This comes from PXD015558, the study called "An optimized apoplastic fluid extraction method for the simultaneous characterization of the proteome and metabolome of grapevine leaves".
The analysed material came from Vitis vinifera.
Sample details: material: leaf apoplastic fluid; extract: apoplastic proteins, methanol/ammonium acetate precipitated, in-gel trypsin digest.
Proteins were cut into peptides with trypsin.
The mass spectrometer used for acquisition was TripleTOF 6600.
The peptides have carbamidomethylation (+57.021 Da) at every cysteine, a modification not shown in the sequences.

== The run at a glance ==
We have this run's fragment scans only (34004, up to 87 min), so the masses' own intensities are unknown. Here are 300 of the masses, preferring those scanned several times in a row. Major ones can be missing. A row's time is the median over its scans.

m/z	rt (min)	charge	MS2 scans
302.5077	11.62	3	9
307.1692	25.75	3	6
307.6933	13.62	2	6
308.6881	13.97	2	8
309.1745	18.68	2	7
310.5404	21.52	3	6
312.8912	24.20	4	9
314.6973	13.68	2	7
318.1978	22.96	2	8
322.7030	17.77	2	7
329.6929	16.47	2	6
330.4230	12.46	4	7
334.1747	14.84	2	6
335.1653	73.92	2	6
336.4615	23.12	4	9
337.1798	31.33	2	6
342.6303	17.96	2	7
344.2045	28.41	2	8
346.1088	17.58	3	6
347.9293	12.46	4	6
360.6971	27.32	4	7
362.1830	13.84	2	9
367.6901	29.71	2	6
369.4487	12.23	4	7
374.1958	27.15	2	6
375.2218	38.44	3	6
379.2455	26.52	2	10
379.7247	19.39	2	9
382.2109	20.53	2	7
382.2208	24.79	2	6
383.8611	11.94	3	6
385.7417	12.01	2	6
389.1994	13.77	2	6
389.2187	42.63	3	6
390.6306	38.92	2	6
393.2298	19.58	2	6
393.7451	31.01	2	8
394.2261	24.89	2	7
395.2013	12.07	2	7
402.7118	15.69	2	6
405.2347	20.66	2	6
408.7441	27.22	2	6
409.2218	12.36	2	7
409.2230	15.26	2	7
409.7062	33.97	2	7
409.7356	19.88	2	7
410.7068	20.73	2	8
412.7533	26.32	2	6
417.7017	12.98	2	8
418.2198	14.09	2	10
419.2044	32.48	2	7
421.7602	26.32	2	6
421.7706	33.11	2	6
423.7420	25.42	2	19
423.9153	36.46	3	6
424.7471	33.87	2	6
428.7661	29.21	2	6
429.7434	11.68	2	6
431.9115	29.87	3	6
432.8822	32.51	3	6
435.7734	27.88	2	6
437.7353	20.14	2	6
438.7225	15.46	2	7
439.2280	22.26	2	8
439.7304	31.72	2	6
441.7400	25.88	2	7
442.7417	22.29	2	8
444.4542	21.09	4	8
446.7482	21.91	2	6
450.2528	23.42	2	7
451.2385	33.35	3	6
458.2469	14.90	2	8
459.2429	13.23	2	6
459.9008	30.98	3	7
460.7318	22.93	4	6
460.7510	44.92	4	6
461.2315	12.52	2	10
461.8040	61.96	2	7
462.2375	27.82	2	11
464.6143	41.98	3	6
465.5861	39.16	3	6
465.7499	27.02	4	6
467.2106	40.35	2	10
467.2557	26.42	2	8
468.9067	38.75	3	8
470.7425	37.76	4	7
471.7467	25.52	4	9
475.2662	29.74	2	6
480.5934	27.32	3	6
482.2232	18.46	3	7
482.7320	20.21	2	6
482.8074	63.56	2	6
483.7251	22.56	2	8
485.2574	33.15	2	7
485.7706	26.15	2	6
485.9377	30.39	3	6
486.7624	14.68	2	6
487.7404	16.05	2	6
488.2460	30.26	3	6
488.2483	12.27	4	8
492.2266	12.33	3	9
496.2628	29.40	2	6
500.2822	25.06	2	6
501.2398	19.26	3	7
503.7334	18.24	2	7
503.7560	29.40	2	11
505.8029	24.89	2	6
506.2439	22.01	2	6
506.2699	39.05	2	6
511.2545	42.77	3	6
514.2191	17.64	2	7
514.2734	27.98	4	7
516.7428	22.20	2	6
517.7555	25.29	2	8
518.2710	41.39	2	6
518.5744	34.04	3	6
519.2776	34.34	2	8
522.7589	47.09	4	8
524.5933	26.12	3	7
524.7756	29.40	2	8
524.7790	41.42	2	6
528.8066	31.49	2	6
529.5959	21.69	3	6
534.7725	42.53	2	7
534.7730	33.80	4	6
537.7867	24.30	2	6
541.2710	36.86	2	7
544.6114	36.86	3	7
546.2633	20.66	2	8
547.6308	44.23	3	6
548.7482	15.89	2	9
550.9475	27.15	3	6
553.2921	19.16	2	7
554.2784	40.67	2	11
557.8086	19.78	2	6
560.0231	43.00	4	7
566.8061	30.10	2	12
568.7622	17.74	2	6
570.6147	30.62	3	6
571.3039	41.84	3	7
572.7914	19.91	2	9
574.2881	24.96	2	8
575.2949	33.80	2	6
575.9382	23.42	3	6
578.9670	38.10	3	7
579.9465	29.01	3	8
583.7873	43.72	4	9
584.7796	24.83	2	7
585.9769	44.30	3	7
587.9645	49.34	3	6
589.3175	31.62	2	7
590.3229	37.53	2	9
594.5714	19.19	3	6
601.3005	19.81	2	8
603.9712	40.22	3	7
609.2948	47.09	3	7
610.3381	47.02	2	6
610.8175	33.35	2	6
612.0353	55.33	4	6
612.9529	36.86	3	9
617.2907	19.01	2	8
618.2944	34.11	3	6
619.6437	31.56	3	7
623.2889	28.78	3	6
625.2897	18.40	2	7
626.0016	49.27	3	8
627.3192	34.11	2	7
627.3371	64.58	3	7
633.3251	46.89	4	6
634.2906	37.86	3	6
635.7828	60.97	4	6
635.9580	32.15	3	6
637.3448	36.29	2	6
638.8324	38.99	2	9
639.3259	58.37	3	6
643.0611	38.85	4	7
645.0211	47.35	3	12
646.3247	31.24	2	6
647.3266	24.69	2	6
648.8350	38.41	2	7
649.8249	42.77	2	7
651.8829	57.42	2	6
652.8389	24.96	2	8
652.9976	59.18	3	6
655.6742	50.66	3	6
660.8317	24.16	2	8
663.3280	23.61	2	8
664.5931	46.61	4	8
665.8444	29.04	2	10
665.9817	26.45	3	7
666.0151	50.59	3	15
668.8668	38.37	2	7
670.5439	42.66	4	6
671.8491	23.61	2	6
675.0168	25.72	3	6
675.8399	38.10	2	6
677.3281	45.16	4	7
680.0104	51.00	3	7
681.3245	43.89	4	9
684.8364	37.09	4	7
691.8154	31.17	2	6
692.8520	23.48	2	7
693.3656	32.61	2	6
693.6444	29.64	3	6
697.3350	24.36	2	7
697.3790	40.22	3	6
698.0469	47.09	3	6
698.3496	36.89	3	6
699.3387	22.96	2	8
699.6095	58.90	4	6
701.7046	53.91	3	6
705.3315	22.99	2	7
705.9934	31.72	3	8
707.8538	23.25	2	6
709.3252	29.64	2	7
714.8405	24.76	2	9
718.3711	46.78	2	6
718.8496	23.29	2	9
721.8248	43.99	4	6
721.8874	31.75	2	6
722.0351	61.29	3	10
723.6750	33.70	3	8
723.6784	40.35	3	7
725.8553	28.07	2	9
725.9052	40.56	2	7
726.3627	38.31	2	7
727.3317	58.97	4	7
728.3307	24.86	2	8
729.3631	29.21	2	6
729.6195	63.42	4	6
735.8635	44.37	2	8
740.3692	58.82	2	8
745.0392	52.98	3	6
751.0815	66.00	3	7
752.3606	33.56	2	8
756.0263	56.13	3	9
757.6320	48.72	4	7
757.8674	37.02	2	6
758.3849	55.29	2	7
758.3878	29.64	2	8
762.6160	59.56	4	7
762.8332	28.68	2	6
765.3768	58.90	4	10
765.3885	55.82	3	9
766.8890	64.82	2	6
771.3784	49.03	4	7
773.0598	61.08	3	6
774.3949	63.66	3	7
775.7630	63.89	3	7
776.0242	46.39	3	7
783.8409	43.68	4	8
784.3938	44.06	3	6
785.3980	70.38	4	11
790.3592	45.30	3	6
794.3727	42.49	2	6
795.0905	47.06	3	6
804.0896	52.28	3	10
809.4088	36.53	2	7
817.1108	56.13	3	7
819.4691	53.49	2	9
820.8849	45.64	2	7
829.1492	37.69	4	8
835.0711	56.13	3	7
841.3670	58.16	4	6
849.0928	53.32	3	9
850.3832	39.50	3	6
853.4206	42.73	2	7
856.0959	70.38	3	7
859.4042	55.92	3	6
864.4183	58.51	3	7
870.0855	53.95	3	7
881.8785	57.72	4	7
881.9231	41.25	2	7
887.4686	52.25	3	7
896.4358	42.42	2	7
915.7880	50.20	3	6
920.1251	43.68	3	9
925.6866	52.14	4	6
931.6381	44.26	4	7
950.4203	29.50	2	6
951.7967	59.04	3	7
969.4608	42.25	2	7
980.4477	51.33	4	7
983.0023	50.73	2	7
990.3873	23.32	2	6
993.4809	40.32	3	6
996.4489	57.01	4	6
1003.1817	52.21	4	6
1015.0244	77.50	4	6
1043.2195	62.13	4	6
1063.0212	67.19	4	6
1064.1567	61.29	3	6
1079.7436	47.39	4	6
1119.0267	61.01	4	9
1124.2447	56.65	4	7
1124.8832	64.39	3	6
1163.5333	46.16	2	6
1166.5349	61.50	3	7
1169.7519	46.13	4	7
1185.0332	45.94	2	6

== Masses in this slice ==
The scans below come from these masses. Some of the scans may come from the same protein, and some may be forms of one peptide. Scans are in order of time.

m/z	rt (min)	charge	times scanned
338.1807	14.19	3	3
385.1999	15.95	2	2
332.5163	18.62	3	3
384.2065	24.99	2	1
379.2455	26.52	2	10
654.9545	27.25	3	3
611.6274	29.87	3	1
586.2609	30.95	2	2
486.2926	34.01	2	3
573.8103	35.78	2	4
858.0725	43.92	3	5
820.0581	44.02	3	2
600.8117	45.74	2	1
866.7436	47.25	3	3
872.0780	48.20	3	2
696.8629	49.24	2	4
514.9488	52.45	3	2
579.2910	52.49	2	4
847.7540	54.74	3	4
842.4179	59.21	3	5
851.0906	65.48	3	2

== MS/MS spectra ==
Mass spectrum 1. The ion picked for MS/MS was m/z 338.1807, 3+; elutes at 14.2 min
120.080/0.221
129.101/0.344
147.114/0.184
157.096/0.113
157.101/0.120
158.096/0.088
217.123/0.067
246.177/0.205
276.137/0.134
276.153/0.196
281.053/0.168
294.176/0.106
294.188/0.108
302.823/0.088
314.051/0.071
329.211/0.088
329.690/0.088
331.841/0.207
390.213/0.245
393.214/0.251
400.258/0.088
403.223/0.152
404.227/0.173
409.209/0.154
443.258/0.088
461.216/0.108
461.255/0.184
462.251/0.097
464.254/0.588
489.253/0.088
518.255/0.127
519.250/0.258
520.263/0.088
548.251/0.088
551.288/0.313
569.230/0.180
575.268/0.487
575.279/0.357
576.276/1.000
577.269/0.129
ID: NKFASAM[Oxidation]VK as its M+1 isotope [0.98]
Source protein: Peroxidase 5 (GSVIVT00037159001, A7QEU4)
Marked peaks:
120.080  imm(F)
129.101  y1-H2O+
147.114  y1+
246.177  y2+
276.153  y5++
331.841  prec-H2O+++
390.213  b3+
393.214  y3+
400.258  y4-CH4SO+
461.255  b4+
462.251  b4+ iso1
464.254  y4+
551.288  y5+

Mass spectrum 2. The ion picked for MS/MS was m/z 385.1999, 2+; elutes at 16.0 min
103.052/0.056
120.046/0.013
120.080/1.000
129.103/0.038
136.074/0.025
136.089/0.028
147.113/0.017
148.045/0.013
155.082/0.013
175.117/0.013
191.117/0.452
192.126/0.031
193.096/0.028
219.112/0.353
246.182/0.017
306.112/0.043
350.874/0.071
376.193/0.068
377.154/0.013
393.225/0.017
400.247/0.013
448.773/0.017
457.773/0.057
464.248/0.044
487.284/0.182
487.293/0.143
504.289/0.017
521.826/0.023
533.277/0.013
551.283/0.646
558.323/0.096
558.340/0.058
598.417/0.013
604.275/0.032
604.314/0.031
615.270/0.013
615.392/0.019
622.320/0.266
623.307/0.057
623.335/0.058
ID: FASAM[Oxidation]VK [0.95]
Source protein: Peroxidase 5 (GSVIVT00037159001, A7QEU4)
Marked peaks:
120.080  imm(F)
129.103  y1-H2O+
147.113  y1+
191.117  a2+
219.112  b2+
246.182  y2+
306.112  internal SAM[Oxidation]
376.193  prec-H2O++
377.154  internal ASAM[Oxidation]
393.225  y3+
464.248  y4+
487.284  y5-CH4SO+
533.277  y5-H2O+
551.283  y5+
558.323  y6-CH4SO+
604.314  y6-H2O+
622.320  y6+

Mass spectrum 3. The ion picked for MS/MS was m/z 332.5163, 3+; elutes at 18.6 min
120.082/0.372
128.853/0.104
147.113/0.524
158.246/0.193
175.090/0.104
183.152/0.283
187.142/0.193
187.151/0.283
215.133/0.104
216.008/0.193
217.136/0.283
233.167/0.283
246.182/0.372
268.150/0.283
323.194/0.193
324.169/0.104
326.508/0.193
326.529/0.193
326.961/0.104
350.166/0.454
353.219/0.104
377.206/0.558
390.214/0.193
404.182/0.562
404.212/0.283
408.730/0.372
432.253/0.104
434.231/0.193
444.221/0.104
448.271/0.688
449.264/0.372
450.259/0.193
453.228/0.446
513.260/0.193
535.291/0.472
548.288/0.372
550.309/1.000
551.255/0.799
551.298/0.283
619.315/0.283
ID: NKFASAMVK [0.90]
Source protein: Peroxidase 5 (GSVIVT00037159001, A7QEU4)
Marked peaks:
120.082  imm(F)
147.113  y1+
246.182  y2+
268.150  y5++
326.508  prec-H2O+++
377.206  y7++
390.214  b3+
432.253  y8-H2O++
444.221  b4-NH3+
448.271  y4+
535.291  y5+
548.288  b5+
619.315  b6+

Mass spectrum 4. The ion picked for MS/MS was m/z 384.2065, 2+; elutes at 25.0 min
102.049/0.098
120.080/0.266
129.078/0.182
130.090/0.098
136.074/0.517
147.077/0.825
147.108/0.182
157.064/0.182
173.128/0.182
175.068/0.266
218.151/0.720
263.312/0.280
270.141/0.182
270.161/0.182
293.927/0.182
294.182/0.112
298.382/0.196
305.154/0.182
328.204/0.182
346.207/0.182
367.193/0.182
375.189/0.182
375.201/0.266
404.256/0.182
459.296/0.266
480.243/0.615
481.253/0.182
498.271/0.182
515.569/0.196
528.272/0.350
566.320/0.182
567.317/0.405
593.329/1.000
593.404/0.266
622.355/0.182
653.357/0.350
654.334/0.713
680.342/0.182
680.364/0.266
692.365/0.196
ID: no reliable match

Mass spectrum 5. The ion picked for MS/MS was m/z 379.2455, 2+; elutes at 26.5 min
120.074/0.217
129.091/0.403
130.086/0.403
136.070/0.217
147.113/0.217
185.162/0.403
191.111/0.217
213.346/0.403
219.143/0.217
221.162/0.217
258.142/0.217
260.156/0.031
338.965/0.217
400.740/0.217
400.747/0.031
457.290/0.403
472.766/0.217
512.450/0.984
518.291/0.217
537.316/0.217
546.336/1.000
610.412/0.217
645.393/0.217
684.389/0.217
ID: unknown

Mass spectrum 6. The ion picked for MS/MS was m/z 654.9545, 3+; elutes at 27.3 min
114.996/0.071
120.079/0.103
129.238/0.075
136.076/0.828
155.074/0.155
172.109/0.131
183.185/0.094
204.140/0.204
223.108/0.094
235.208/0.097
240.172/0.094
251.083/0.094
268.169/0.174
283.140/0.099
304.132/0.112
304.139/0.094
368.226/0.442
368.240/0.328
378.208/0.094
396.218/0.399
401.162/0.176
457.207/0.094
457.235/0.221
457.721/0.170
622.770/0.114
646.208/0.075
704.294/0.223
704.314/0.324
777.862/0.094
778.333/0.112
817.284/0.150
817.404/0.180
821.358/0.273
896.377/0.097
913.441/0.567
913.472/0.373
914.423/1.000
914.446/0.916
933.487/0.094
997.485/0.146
ID: GTYSFYCSPHQGAGM[Oxidation]VGK [0.90]
Source protein: Plastocyanin (VIT_18s0001g00760, E0CQV6)
Marked peaks:
120.079  imm(F)
136.076  imm(Y)
204.140  y2+
304.132  b3-H2O+
622.770  y12++
704.314  y13++
777.862  y14++
821.358  y15++
933.487  y10-CH4SO+
997.485  y10+

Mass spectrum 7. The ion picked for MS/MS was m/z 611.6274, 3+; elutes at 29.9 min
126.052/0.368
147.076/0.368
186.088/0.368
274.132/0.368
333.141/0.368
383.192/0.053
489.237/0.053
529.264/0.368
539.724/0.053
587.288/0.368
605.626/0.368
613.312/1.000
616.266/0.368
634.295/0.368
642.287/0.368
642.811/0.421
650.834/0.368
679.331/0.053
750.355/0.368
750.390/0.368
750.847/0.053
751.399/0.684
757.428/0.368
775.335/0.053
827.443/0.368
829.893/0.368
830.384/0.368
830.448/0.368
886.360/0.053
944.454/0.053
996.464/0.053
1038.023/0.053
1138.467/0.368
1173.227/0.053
ID: no peptide assigned

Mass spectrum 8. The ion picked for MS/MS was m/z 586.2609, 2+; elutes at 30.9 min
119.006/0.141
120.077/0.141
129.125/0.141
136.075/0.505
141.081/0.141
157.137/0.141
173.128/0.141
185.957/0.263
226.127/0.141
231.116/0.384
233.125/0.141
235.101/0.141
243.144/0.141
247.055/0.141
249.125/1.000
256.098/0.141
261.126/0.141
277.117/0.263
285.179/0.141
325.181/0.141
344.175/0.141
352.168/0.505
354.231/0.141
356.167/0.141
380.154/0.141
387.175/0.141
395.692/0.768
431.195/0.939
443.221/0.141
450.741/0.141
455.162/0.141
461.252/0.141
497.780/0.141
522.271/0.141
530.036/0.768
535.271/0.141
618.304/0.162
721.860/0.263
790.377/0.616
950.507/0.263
ID: no peptide assigned

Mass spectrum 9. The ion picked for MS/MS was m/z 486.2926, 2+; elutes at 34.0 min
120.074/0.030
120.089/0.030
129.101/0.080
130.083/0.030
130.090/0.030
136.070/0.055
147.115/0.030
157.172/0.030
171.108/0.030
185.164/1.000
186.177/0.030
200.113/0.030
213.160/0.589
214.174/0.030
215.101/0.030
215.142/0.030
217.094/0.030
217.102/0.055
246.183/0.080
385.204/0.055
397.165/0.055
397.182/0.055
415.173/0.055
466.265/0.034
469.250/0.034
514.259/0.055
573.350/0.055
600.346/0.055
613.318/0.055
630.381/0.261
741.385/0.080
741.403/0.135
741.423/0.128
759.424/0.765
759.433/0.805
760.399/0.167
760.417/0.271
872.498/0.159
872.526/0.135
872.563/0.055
ID: VIEGLDVVK [0.95]
Source protein: Peptidyl-prolyl cis-trans isomerase (VitviT2T_027891, A0ABY9DTN9)
Marked peaks:
129.101  y1-H2O+
130.083  y1-NH3+
147.115  y1+
185.164  a2+
213.160  b2+
215.101  internal DV
246.183  y2+
385.204  internal GLDV
573.350  y5+
630.381  y6+
741.423  y7-H2O+
759.424  y7+
760.417  y7+ iso1
872.498  y8+

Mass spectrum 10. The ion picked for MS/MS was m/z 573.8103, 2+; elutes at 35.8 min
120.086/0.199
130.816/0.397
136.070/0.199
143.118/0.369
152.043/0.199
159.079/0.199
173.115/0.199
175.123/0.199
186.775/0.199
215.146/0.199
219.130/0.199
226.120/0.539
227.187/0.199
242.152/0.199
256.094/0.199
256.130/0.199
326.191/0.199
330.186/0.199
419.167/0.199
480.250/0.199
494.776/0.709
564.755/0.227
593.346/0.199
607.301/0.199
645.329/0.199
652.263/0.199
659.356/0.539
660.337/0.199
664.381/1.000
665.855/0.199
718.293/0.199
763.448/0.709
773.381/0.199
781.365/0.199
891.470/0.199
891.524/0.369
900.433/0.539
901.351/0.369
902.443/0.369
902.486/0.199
ID: SAPQVALFSAR [0.90]
Source protein: Subtilisin-like protease SBT2.5 (VitviT2T_017224, A0ABY9CUA6)
Marked peaks:
159.079  b2+
175.123  y1+
256.130  b3+
480.250  y4+
494.776  y9++
593.346  y5+
664.381  y6+
763.448  y7+
891.524  y8+

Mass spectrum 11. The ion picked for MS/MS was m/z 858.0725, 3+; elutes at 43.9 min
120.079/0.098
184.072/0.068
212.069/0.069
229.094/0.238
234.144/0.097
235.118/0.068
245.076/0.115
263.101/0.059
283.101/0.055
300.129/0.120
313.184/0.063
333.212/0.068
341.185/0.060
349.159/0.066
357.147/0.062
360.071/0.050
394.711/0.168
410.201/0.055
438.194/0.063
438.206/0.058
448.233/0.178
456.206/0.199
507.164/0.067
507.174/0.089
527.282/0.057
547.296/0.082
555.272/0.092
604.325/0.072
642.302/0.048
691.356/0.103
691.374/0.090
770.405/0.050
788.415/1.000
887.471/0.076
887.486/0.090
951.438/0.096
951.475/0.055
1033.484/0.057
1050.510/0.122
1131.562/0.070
ID: NNAGFPHNVVFDEDEVPSGVDVSK [0.99]
Source protein: Plastocyanin (VIT_18s0001g00760, E0CQV6)
Marked peaks:
120.079  imm(F)
212.069  b2-NH3+
229.094  b2+
234.144  y2+
235.118  internal PH
245.076  internal DE
263.101  internal FD
283.101  b3-NH3+
300.129  b3+
313.184  internal NVV
333.212  y3+
341.185  internal VPSG
349.159  internal PHN
357.147  b4+
394.711  y8++
448.233  y4+
456.206  internal PSGVD
507.174  internal FDED
547.296  y5+
555.272  internal PSGVDV
604.325  y6+
691.356  y7+
770.405  y8-H2O+
788.415  y8+
887.486  y9+
951.438  b9+
1033.484  b10-NH3+
1050.510  b10+
1131.562  y11+

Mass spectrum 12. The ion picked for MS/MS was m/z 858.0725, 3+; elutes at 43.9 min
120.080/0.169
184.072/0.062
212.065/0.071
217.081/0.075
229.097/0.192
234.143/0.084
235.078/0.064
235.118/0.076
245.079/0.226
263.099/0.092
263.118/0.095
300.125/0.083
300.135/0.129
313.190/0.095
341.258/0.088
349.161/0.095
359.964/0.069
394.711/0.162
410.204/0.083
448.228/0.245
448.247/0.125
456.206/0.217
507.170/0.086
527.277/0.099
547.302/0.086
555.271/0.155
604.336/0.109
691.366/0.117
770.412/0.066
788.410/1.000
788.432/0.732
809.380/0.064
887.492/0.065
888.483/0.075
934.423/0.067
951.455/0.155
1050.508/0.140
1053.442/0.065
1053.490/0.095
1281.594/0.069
Same precursor as scan 11 and at about the same time. Shared peaks include scan 11's b10+, y2+, y5+, y6+, y7+, y8+, y8++ and y9+.
ID: NNAGFPHNVVFDEDEVPSGVDVSK [0.90]
Source protein: Plastocyanin (VIT_18s0001g00760, E0CQV6)
Marked peaks:
120.080  imm(F)
212.065  b2-NH3+
217.081  internal DE-CO
229.097  b2+
234.143  y2+
235.118  internal PH
245.079  internal DE
300.135  b3+
313.190  internal NVV
349.161  internal PHN
394.711  y8++
448.228  internal PHNV
448.247  y4+
456.206  internal PSGVD
507.170  internal FDED
547.302  y5+
604.336  y6+
691.366  y7+
770.412  y8-H2O+
788.410  y8+
887.492  y9+
934.423  b9-NH3+
951.455  b9+
1050.508  b10+

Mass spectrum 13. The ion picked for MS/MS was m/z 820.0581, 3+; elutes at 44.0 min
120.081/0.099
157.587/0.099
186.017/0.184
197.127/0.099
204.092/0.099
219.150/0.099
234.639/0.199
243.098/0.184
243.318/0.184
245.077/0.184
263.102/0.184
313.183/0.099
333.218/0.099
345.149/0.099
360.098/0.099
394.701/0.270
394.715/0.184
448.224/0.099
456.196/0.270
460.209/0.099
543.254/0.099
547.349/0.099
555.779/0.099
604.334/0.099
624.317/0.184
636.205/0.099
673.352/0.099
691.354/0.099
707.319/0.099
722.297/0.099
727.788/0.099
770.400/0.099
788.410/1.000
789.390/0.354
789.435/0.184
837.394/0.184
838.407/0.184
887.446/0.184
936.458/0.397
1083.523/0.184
Relative to scan 11, the neutral mass is about 114.04 Da lighter. The peaks in common include scan 11's y3+, y4+, y6+, y7+, y8+ and y8++. Moved by the same mass: that scan's b9+ to 837.394 (b8+ here), b10+ to 936.458 (b9+ here).
ID: NAGFPHNVVFDEDEVPSGVDVSK [0.90]
Source protein: Plastocyanin (VIT_18s0001g00760, E0CQV6)
Marked peaks:
120.081  imm(F)
313.183  internal NVV
333.218  y3+
360.098  internal DED
394.715  y8++
448.224  y4+
460.209  b9-NH3++
604.334  y6+
673.352  y7-H2O+
691.354  y7+
770.400  y8-H2O+
788.410  y8+
837.394  b8+
838.407  b8+ iso1
936.458  b9+
1083.523  b10+

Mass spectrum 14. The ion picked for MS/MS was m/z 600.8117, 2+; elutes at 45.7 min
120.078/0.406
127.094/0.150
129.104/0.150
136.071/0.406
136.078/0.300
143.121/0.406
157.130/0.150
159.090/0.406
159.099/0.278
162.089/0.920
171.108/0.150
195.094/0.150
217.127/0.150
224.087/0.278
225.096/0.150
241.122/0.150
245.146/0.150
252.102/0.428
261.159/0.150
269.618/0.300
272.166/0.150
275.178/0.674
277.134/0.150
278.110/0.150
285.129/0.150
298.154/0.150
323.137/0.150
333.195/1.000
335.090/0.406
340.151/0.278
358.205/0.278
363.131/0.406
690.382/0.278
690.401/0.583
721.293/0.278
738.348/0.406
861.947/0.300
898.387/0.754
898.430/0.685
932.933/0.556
ID: [Delta:H(2)C(2)]-QNAGNPFLWK [0.35]
Source protein: Peroxidase 5 (GSVIVT00037159001, A7QEU4), if the peptide is right
Marked peaks:
129.104  y1-H2O+
159.090  imm(W)
241.122  a2+
252.102  b2-NH3+
323.137  b3-NH3+
333.195  y2+
340.151  b3+
690.401  y5+
738.348  b7-NH3+

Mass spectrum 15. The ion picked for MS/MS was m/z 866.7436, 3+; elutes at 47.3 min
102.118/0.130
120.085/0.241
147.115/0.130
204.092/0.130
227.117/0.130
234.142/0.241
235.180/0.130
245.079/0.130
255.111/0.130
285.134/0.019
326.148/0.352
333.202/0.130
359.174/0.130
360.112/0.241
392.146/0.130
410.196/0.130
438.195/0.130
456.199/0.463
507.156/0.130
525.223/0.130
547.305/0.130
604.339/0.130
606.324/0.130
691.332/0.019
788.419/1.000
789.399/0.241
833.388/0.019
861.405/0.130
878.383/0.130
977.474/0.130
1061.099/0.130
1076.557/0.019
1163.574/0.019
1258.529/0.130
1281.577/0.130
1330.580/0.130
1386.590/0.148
ID: [Delta:H(2)C(2)]-NNAGFPHNVVFDEDEVPSGVDVSK [0.40]
Source protein: Plastocyanin (VIT_18s0001g00760, E0CQV6), if the peptide is right
Marked peaks:
147.115  y1+
227.117  a2+
234.142  y2+
245.079  internal DE
255.111  b2+
326.148  b3+
333.202  y3+
360.112  internal DED
392.146  internal FDE
547.305  y5+
604.339  y6+
788.419  y8+
861.405  b8-NH3+
878.383  b8+
977.474  b9+
1076.557  b10+
1163.574  y22-H2O++

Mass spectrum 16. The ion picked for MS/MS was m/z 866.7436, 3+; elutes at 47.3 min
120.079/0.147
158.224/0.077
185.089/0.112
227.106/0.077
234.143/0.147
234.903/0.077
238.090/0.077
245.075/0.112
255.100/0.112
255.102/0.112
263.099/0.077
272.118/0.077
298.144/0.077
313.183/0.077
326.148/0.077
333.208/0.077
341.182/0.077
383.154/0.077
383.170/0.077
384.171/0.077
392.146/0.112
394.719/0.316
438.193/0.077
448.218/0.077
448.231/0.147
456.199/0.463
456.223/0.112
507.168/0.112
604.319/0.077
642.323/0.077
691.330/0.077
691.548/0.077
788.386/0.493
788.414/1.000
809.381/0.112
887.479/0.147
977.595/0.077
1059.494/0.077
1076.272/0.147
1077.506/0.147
ID: [Delta:H(2)C(2)]-NNAGFPHNVVFDEDEVPSGVDVSK [0.40]
Source protein: Plastocyanin (VIT_18s0001g00760, E0CQV6), if the peptide is right
Marked peaks:
120.079  imm(F)
185.089  internal PS
227.106  a2+
234.143  y2+
238.090  b2-NH3+
245.075  internal DE
255.102  b2+
263.099  internal FD
272.118  internal GVD
298.144  a3+
313.183  internal NVV
326.148  b3+
333.208  y3+
341.182  internal VPSG
383.170  b4+
392.146  internal FDE
394.719  y8++
448.231  y4+
456.199  internal PSGVD
507.168  internal FDED
604.319  y6+
691.330  y7+
788.414  y8+
887.479  y9+
1059.494  b10-NH3+

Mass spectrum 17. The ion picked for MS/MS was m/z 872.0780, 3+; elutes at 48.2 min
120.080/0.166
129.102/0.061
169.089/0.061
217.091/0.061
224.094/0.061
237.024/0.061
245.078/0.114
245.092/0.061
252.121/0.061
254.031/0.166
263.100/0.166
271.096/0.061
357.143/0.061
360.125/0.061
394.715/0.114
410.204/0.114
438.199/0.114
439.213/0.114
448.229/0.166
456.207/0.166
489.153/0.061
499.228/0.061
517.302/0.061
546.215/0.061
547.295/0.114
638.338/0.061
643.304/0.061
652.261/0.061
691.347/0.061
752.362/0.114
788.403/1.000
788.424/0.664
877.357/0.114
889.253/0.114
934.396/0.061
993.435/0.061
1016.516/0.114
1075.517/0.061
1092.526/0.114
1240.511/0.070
ID: [Acetyl]-NNAGFPHNVVFDEDEVPSGVDVSK [0.35]
Source protein: Plastocyanin (VIT_18s0001g00760, E0CQV6), if the peptide is right
Marked peaks:
120.080  imm(F)
129.102  y1-H2O+
271.096  b2+
394.715  y8++
448.229  y4+
456.207  internal PSGVD
546.215  b5+
547.295  y5+
643.304  b6+
691.347  y7+
788.424  y8+
877.357  b8-NH3+
993.435  b9+
1016.516  y10+
1075.517  b10-NH3+
1092.526  b10+

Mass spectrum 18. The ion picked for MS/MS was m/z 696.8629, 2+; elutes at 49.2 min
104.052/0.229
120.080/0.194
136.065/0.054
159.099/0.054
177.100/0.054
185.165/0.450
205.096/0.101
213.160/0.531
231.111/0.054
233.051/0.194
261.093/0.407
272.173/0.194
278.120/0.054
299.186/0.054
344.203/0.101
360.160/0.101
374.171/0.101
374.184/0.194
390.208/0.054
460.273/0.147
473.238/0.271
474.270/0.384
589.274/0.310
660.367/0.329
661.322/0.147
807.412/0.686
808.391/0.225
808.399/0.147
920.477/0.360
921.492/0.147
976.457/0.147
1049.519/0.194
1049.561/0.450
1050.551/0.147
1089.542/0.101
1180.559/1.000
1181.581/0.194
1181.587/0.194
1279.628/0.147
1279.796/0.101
ID: IVMELFADTTPR [0.99]
Source protein: Peptidyl-prolyl cis-trans isomerase (VitviT2T_027891, A0ABY9DTN9)
Marked peaks:
104.052  imm(M)
120.080  imm(F)
185.165  a2+
213.160  b2+
231.111  internal VM
261.093  internal ME
272.173  y2+
344.203  b3+
360.160  internal VME
374.171  internal MEL
473.238  b4+
474.270  y4+
589.274  y5+
807.412  y7+
920.477  y8+
921.492  y8+ iso1
1049.519  y9+
1180.559  y10+
1181.581  y10+ iso1
1279.628  y11+

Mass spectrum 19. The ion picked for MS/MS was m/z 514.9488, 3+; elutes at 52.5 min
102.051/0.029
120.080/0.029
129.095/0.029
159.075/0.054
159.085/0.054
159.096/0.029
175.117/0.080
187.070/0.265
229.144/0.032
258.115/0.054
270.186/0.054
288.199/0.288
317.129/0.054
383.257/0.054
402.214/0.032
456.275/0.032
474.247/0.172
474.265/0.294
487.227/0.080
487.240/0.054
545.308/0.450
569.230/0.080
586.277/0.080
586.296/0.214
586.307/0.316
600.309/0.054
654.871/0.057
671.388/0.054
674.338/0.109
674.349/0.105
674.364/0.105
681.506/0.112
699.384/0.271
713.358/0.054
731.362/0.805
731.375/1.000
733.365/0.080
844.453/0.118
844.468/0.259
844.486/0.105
ID: MGQLGVLIGEAGQ[Deamidated]IR [0.98]
Source protein: Peroxidase 5 (GSVIVT00037159001, A7QEU4)
Marked peaks:
159.075  internal GE-CO
175.117  y1+
187.070  internal GE
270.186  internal LGV
288.199  y2+
317.129  b3+
474.265  y4+
487.240  b5+
545.308  y5+
586.307  b6+
671.388  a7+
674.349  y6+
699.384  b7+
713.358  y7-H2O+
731.362  y7+
844.453  y8+

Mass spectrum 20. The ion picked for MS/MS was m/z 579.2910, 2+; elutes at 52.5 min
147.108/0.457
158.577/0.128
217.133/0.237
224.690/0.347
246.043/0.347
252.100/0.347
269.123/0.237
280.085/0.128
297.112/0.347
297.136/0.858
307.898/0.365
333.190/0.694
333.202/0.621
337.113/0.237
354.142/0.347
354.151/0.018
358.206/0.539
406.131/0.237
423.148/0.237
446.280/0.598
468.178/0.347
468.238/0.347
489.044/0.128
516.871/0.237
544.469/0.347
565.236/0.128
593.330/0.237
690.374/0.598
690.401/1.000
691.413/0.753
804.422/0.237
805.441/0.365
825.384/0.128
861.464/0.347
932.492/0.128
ID: [Gln->pyro-Glu]-QNAGNPFLWK [0.99]
Source protein: Peroxidase 5 (GSVIVT00037159001, A7QEU4)
Marked peaks:
147.108  y1+
269.123  a3+
280.085  b3-NH3+
297.112  b3+
333.190  y2+
337.113  b4-NH3+
354.142  b4+
358.206  internal PFL
446.280  y3+
468.178  b5+
565.236  b6+
593.330  y4+
690.401  y5+
691.413  y5+ iso1
804.422  y6+
825.384  b8+
861.464  y7+
932.492  y8+

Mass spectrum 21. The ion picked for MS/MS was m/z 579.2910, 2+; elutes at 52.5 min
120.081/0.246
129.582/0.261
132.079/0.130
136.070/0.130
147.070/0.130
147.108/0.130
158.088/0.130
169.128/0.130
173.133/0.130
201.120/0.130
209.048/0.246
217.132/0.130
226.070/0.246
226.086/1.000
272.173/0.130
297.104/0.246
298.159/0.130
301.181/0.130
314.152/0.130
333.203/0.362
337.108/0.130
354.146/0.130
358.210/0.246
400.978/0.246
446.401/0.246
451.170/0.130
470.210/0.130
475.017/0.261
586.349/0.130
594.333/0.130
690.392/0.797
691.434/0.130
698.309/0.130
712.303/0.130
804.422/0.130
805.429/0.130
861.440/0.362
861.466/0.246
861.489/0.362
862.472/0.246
Same precursor as scan 20 and at about the same time. Shared peaks include that scan's b4+, y1+, y5+, y6+ and y7+.
ID: [Gln->pyro-Glu]-QNAGNPFLWK [0.99]
Source protein: Peroxidase 5 (GSVIVT00037159001, A7QEU4)
Marked peaks:
120.081  imm(F)
147.108  y1+
209.048  b2-NH3+
226.086  b2+
333.203  y2+
337.108  b4-NH3+
354.146  b4+
358.210  internal PFL
451.170  b5-NH3+
690.392  y5+
712.303  b7+
804.422  y6+
805.429  y6+ iso1
861.466  y7+
862.472  y7+ iso1

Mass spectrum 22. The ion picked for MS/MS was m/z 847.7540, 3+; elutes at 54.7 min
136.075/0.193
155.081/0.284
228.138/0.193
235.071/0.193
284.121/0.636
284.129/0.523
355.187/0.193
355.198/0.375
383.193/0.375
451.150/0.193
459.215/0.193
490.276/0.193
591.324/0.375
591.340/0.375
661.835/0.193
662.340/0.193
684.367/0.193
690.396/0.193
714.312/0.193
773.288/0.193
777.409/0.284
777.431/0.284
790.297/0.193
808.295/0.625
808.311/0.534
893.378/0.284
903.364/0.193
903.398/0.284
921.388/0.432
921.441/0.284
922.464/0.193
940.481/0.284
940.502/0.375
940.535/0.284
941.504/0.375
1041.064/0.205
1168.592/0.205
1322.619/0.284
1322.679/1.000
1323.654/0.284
ID: ISM[Oxidation]SEEDLLNAPGEVYSVTLTEK [0.90]
Source protein: Plastocyanin (VIT_18s0001g00760, E0CQV6)
Marked peaks:
136.075  imm(Y)
284.121  internal PGE
383.193  internal PGEV
451.150  internal SM[Oxidation]SE
490.276  y4+
591.340  y5+
661.835  y12++
662.340  y12++ iso1
690.396  y6+
777.431  y7+
790.297  b7-H2O+
808.311  b7+
893.378  a8+
903.364  b8-H2O+
921.388  b8+
922.464  y8-H2O+
940.502  y8+
941.504  y8+ iso1
1168.592  y10+
1322.679  y12+

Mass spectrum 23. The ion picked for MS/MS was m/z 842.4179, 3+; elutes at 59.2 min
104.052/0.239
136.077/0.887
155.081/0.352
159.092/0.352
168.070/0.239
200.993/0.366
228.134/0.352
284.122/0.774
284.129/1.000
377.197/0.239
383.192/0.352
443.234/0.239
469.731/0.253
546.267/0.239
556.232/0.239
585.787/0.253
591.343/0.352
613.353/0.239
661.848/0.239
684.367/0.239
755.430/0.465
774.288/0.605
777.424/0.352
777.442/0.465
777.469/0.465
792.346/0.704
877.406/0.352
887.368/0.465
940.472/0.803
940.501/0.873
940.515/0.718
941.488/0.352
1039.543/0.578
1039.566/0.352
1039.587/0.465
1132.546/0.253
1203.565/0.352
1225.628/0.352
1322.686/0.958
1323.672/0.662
Against scan 22, this peptide measures about 16.01 Da lighter. The peaks in common include scan 22's y5+, y7+, y8+, y12+ and y12++.
ID: ISMSEEDLLNAPGEVYSVTLTEK [0.90]
Source protein: Plastocyanin (VIT_18s0001g00760, E0CQV6)
Marked peaks:
104.052  imm(M)
136.077  imm(Y)
284.122  internal PGE
377.197  y3+
383.192  internal PGEV
591.343  y5+
661.848  y12++
774.288  b7-H2O+
777.442  y7+
887.368  b8-H2O+
940.501  y8+
941.488  y8+ iso1
1039.566  y9+
1132.546  b10+
1203.565  b11+
1225.628  y11+
1322.686  y12+
1323.672  y12+ iso1

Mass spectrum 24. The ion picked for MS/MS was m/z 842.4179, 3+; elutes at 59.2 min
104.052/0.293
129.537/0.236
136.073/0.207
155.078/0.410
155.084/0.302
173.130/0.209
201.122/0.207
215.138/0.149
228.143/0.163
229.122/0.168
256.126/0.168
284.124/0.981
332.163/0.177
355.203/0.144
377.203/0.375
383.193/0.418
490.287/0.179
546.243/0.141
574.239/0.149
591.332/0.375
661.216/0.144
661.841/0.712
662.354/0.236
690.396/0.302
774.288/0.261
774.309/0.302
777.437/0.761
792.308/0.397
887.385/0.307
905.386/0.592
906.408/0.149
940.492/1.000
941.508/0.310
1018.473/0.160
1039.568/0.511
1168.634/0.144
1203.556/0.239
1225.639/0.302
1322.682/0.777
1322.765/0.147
Same precursor as scan 23 and at about the same time. The peaks in common include that scan's y3+, y5+, y7+, y8+, y9+, y11+, y12+ and y12++.
ID: ISMSEEDLLNAPGEVYSVTLTEK [0.99]
Source protein: Plastocyanin (VIT_18s0001g00760, E0CQV6)
Marked peaks:
104.052  imm(M)
136.073  imm(Y)
155.084  internal PG
173.130  a2+
201.122  b2+
215.138  internal TL
229.122  internal DL
284.124  internal PGE
332.163  b3+
377.203  y3+
383.193  internal PGEV
490.287  y4+
591.332  y5+
661.841  y12++
662.354  y12++ iso1
690.396  y6+
774.288  b7-H2O+
777.437  y7+
792.308  b7+
887.385  b8-H2O+
905.386  b8+
940.492  y8+
941.508  y8+ iso1
1018.473  b9+
1039.568  y9+
1203.556  b11+
1225.639  y11+
1322.682  y12+

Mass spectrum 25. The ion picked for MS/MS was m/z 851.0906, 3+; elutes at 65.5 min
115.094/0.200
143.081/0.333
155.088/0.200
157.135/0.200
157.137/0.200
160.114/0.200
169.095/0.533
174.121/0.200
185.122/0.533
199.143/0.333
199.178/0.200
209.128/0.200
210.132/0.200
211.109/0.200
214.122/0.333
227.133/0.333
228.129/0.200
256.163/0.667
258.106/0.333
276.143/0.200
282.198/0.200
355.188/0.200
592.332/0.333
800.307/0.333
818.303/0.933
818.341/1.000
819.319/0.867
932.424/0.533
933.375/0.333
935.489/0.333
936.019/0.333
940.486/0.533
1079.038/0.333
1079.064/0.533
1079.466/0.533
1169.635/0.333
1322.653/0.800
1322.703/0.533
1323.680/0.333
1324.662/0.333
ID: [Delta:H(2)C(2)]-ISMSEEDLLNAPGEVYSVTLTEK [0.40]
Source protein: Plastocyanin (VIT_18s0001g00760, E0CQV6), if the peptide is right
Marked peaks:
199.143  a2+
209.128  b2-H2O+
227.133  b2+
800.307  b7-H2O+
818.341  b7+
940.486  y8+
1322.703  y12+

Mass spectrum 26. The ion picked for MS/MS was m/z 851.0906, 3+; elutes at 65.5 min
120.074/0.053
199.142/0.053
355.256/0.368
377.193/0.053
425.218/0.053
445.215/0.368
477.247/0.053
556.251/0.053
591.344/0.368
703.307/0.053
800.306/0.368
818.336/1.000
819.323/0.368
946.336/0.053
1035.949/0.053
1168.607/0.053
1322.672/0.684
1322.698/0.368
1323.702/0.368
ID: [Delta:H(2)C(2)]-ISMSEEDLLNAPGEVYSVTLTEK [0.40]
Source protein: Plastocyanin (VIT_18s0001g00760, E0CQV6), if the peptide is right
Marked peaks:
199.142  a2+
377.193  y3+
445.215  b4+
556.251  b5-H2O+
591.344  y5+
703.307  b6+
800.306  b7-H2O+
818.336  b7+
1168.607  y10+
1322.672  y12+

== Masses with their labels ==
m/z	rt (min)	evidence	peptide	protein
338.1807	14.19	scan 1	NKFASAM[Oxidation]VK as its M+1 isotope	GSVIVT00037159001
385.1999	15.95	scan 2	FASAM[Oxidation]VK	GSVIVT00037159001
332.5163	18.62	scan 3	NKFASAMVK	GSVIVT00037159001
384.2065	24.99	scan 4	not assigned	-
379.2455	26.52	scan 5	not assigned	-
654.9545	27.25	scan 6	GTYSFYCSPHQGAGM[Oxidation]VGK	Plastocyanin (E0CQV6)
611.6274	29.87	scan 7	not assigned	-
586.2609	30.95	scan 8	not assigned	-
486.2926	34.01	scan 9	VIEGLDVVK	Peptidyl-prolyl cis-trans isomerase (A0ABY9DTN9)
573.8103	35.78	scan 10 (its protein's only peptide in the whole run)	SAPQVALFSAR	Subtilisin-like protease SBT2.5 (A0ABY9CUA6) (rests on one peptide)
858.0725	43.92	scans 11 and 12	NNAGFPHNVVFDEDEVPSGVDVSK	Plastocyanin (E0CQV6)
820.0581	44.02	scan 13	NAGFPHNVVFDEDEVPSGVDVSK	Plastocyanin (E0CQV6)
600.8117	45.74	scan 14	[Delta:H(2)C(2)]-QNAGNPFLWK (only a guess)	GSVIVT00037159001, if the peptide is right
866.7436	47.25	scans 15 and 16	[Delta:H(2)C(2)]-NNAGFPHNVVFDEDEVPSGVDVSK (only a guess)	Plastocyanin (E0CQV6), if the peptide is right
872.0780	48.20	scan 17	[Acetyl]-NNAGFPHNVVFDEDEVPSGVDVSK (only a guess)	Plastocyanin (E0CQV6), if the peptide is right
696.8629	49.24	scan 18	IVMELFADTTPR	Peptidyl-prolyl cis-trans isomerase (A0ABY9DTN9)
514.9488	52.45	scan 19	MGQLGVLIGEAGQ[Deamidated]IR	GSVIVT00037159001
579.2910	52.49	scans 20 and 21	[Gln->pyro-Glu]-QNAGNPFLWK	GSVIVT00037159001
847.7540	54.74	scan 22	ISM[Oxidation]SEEDLLNAPGEVYSVTLTEK	Plastocyanin (E0CQV6)
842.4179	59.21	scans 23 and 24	ISMSEEDLLNAPGEVYSVTLTEK	Plastocyanin (E0CQV6)
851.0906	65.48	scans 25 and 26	[Delta:H(2)C(2)]-ISMSEEDLLNAPGEVYSVTLTEK (only a guess)	Plastocyanin (E0CQV6), if the peptide is right

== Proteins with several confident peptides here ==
- Scans 1, 2, 3, 19, 20 and 21: 4 peptides of Peroxidase 5 (GSVIVT00037159001, A7QEU4). These scans cover residues 288-321 of its 329 residues. Scan 14 may belong here too.
- Scans 6, 11, 12, 13, 22, 23 and 24: 4 peptides of Plastocyanin (VIT_18s0001g00760, E0CQV6). These scans cover residues 100-164 of its 168 residues. Scans 15, 16, 17, 25 and 26 may belong here too.
- Scans 9 and 18: 2 peptides of Peptidyl-prolyl cis-trans isomerase (VitviT2T_027891, A0ABY9DTN9). These scans cover residues 20-31 and 139-147 of its 172 residues.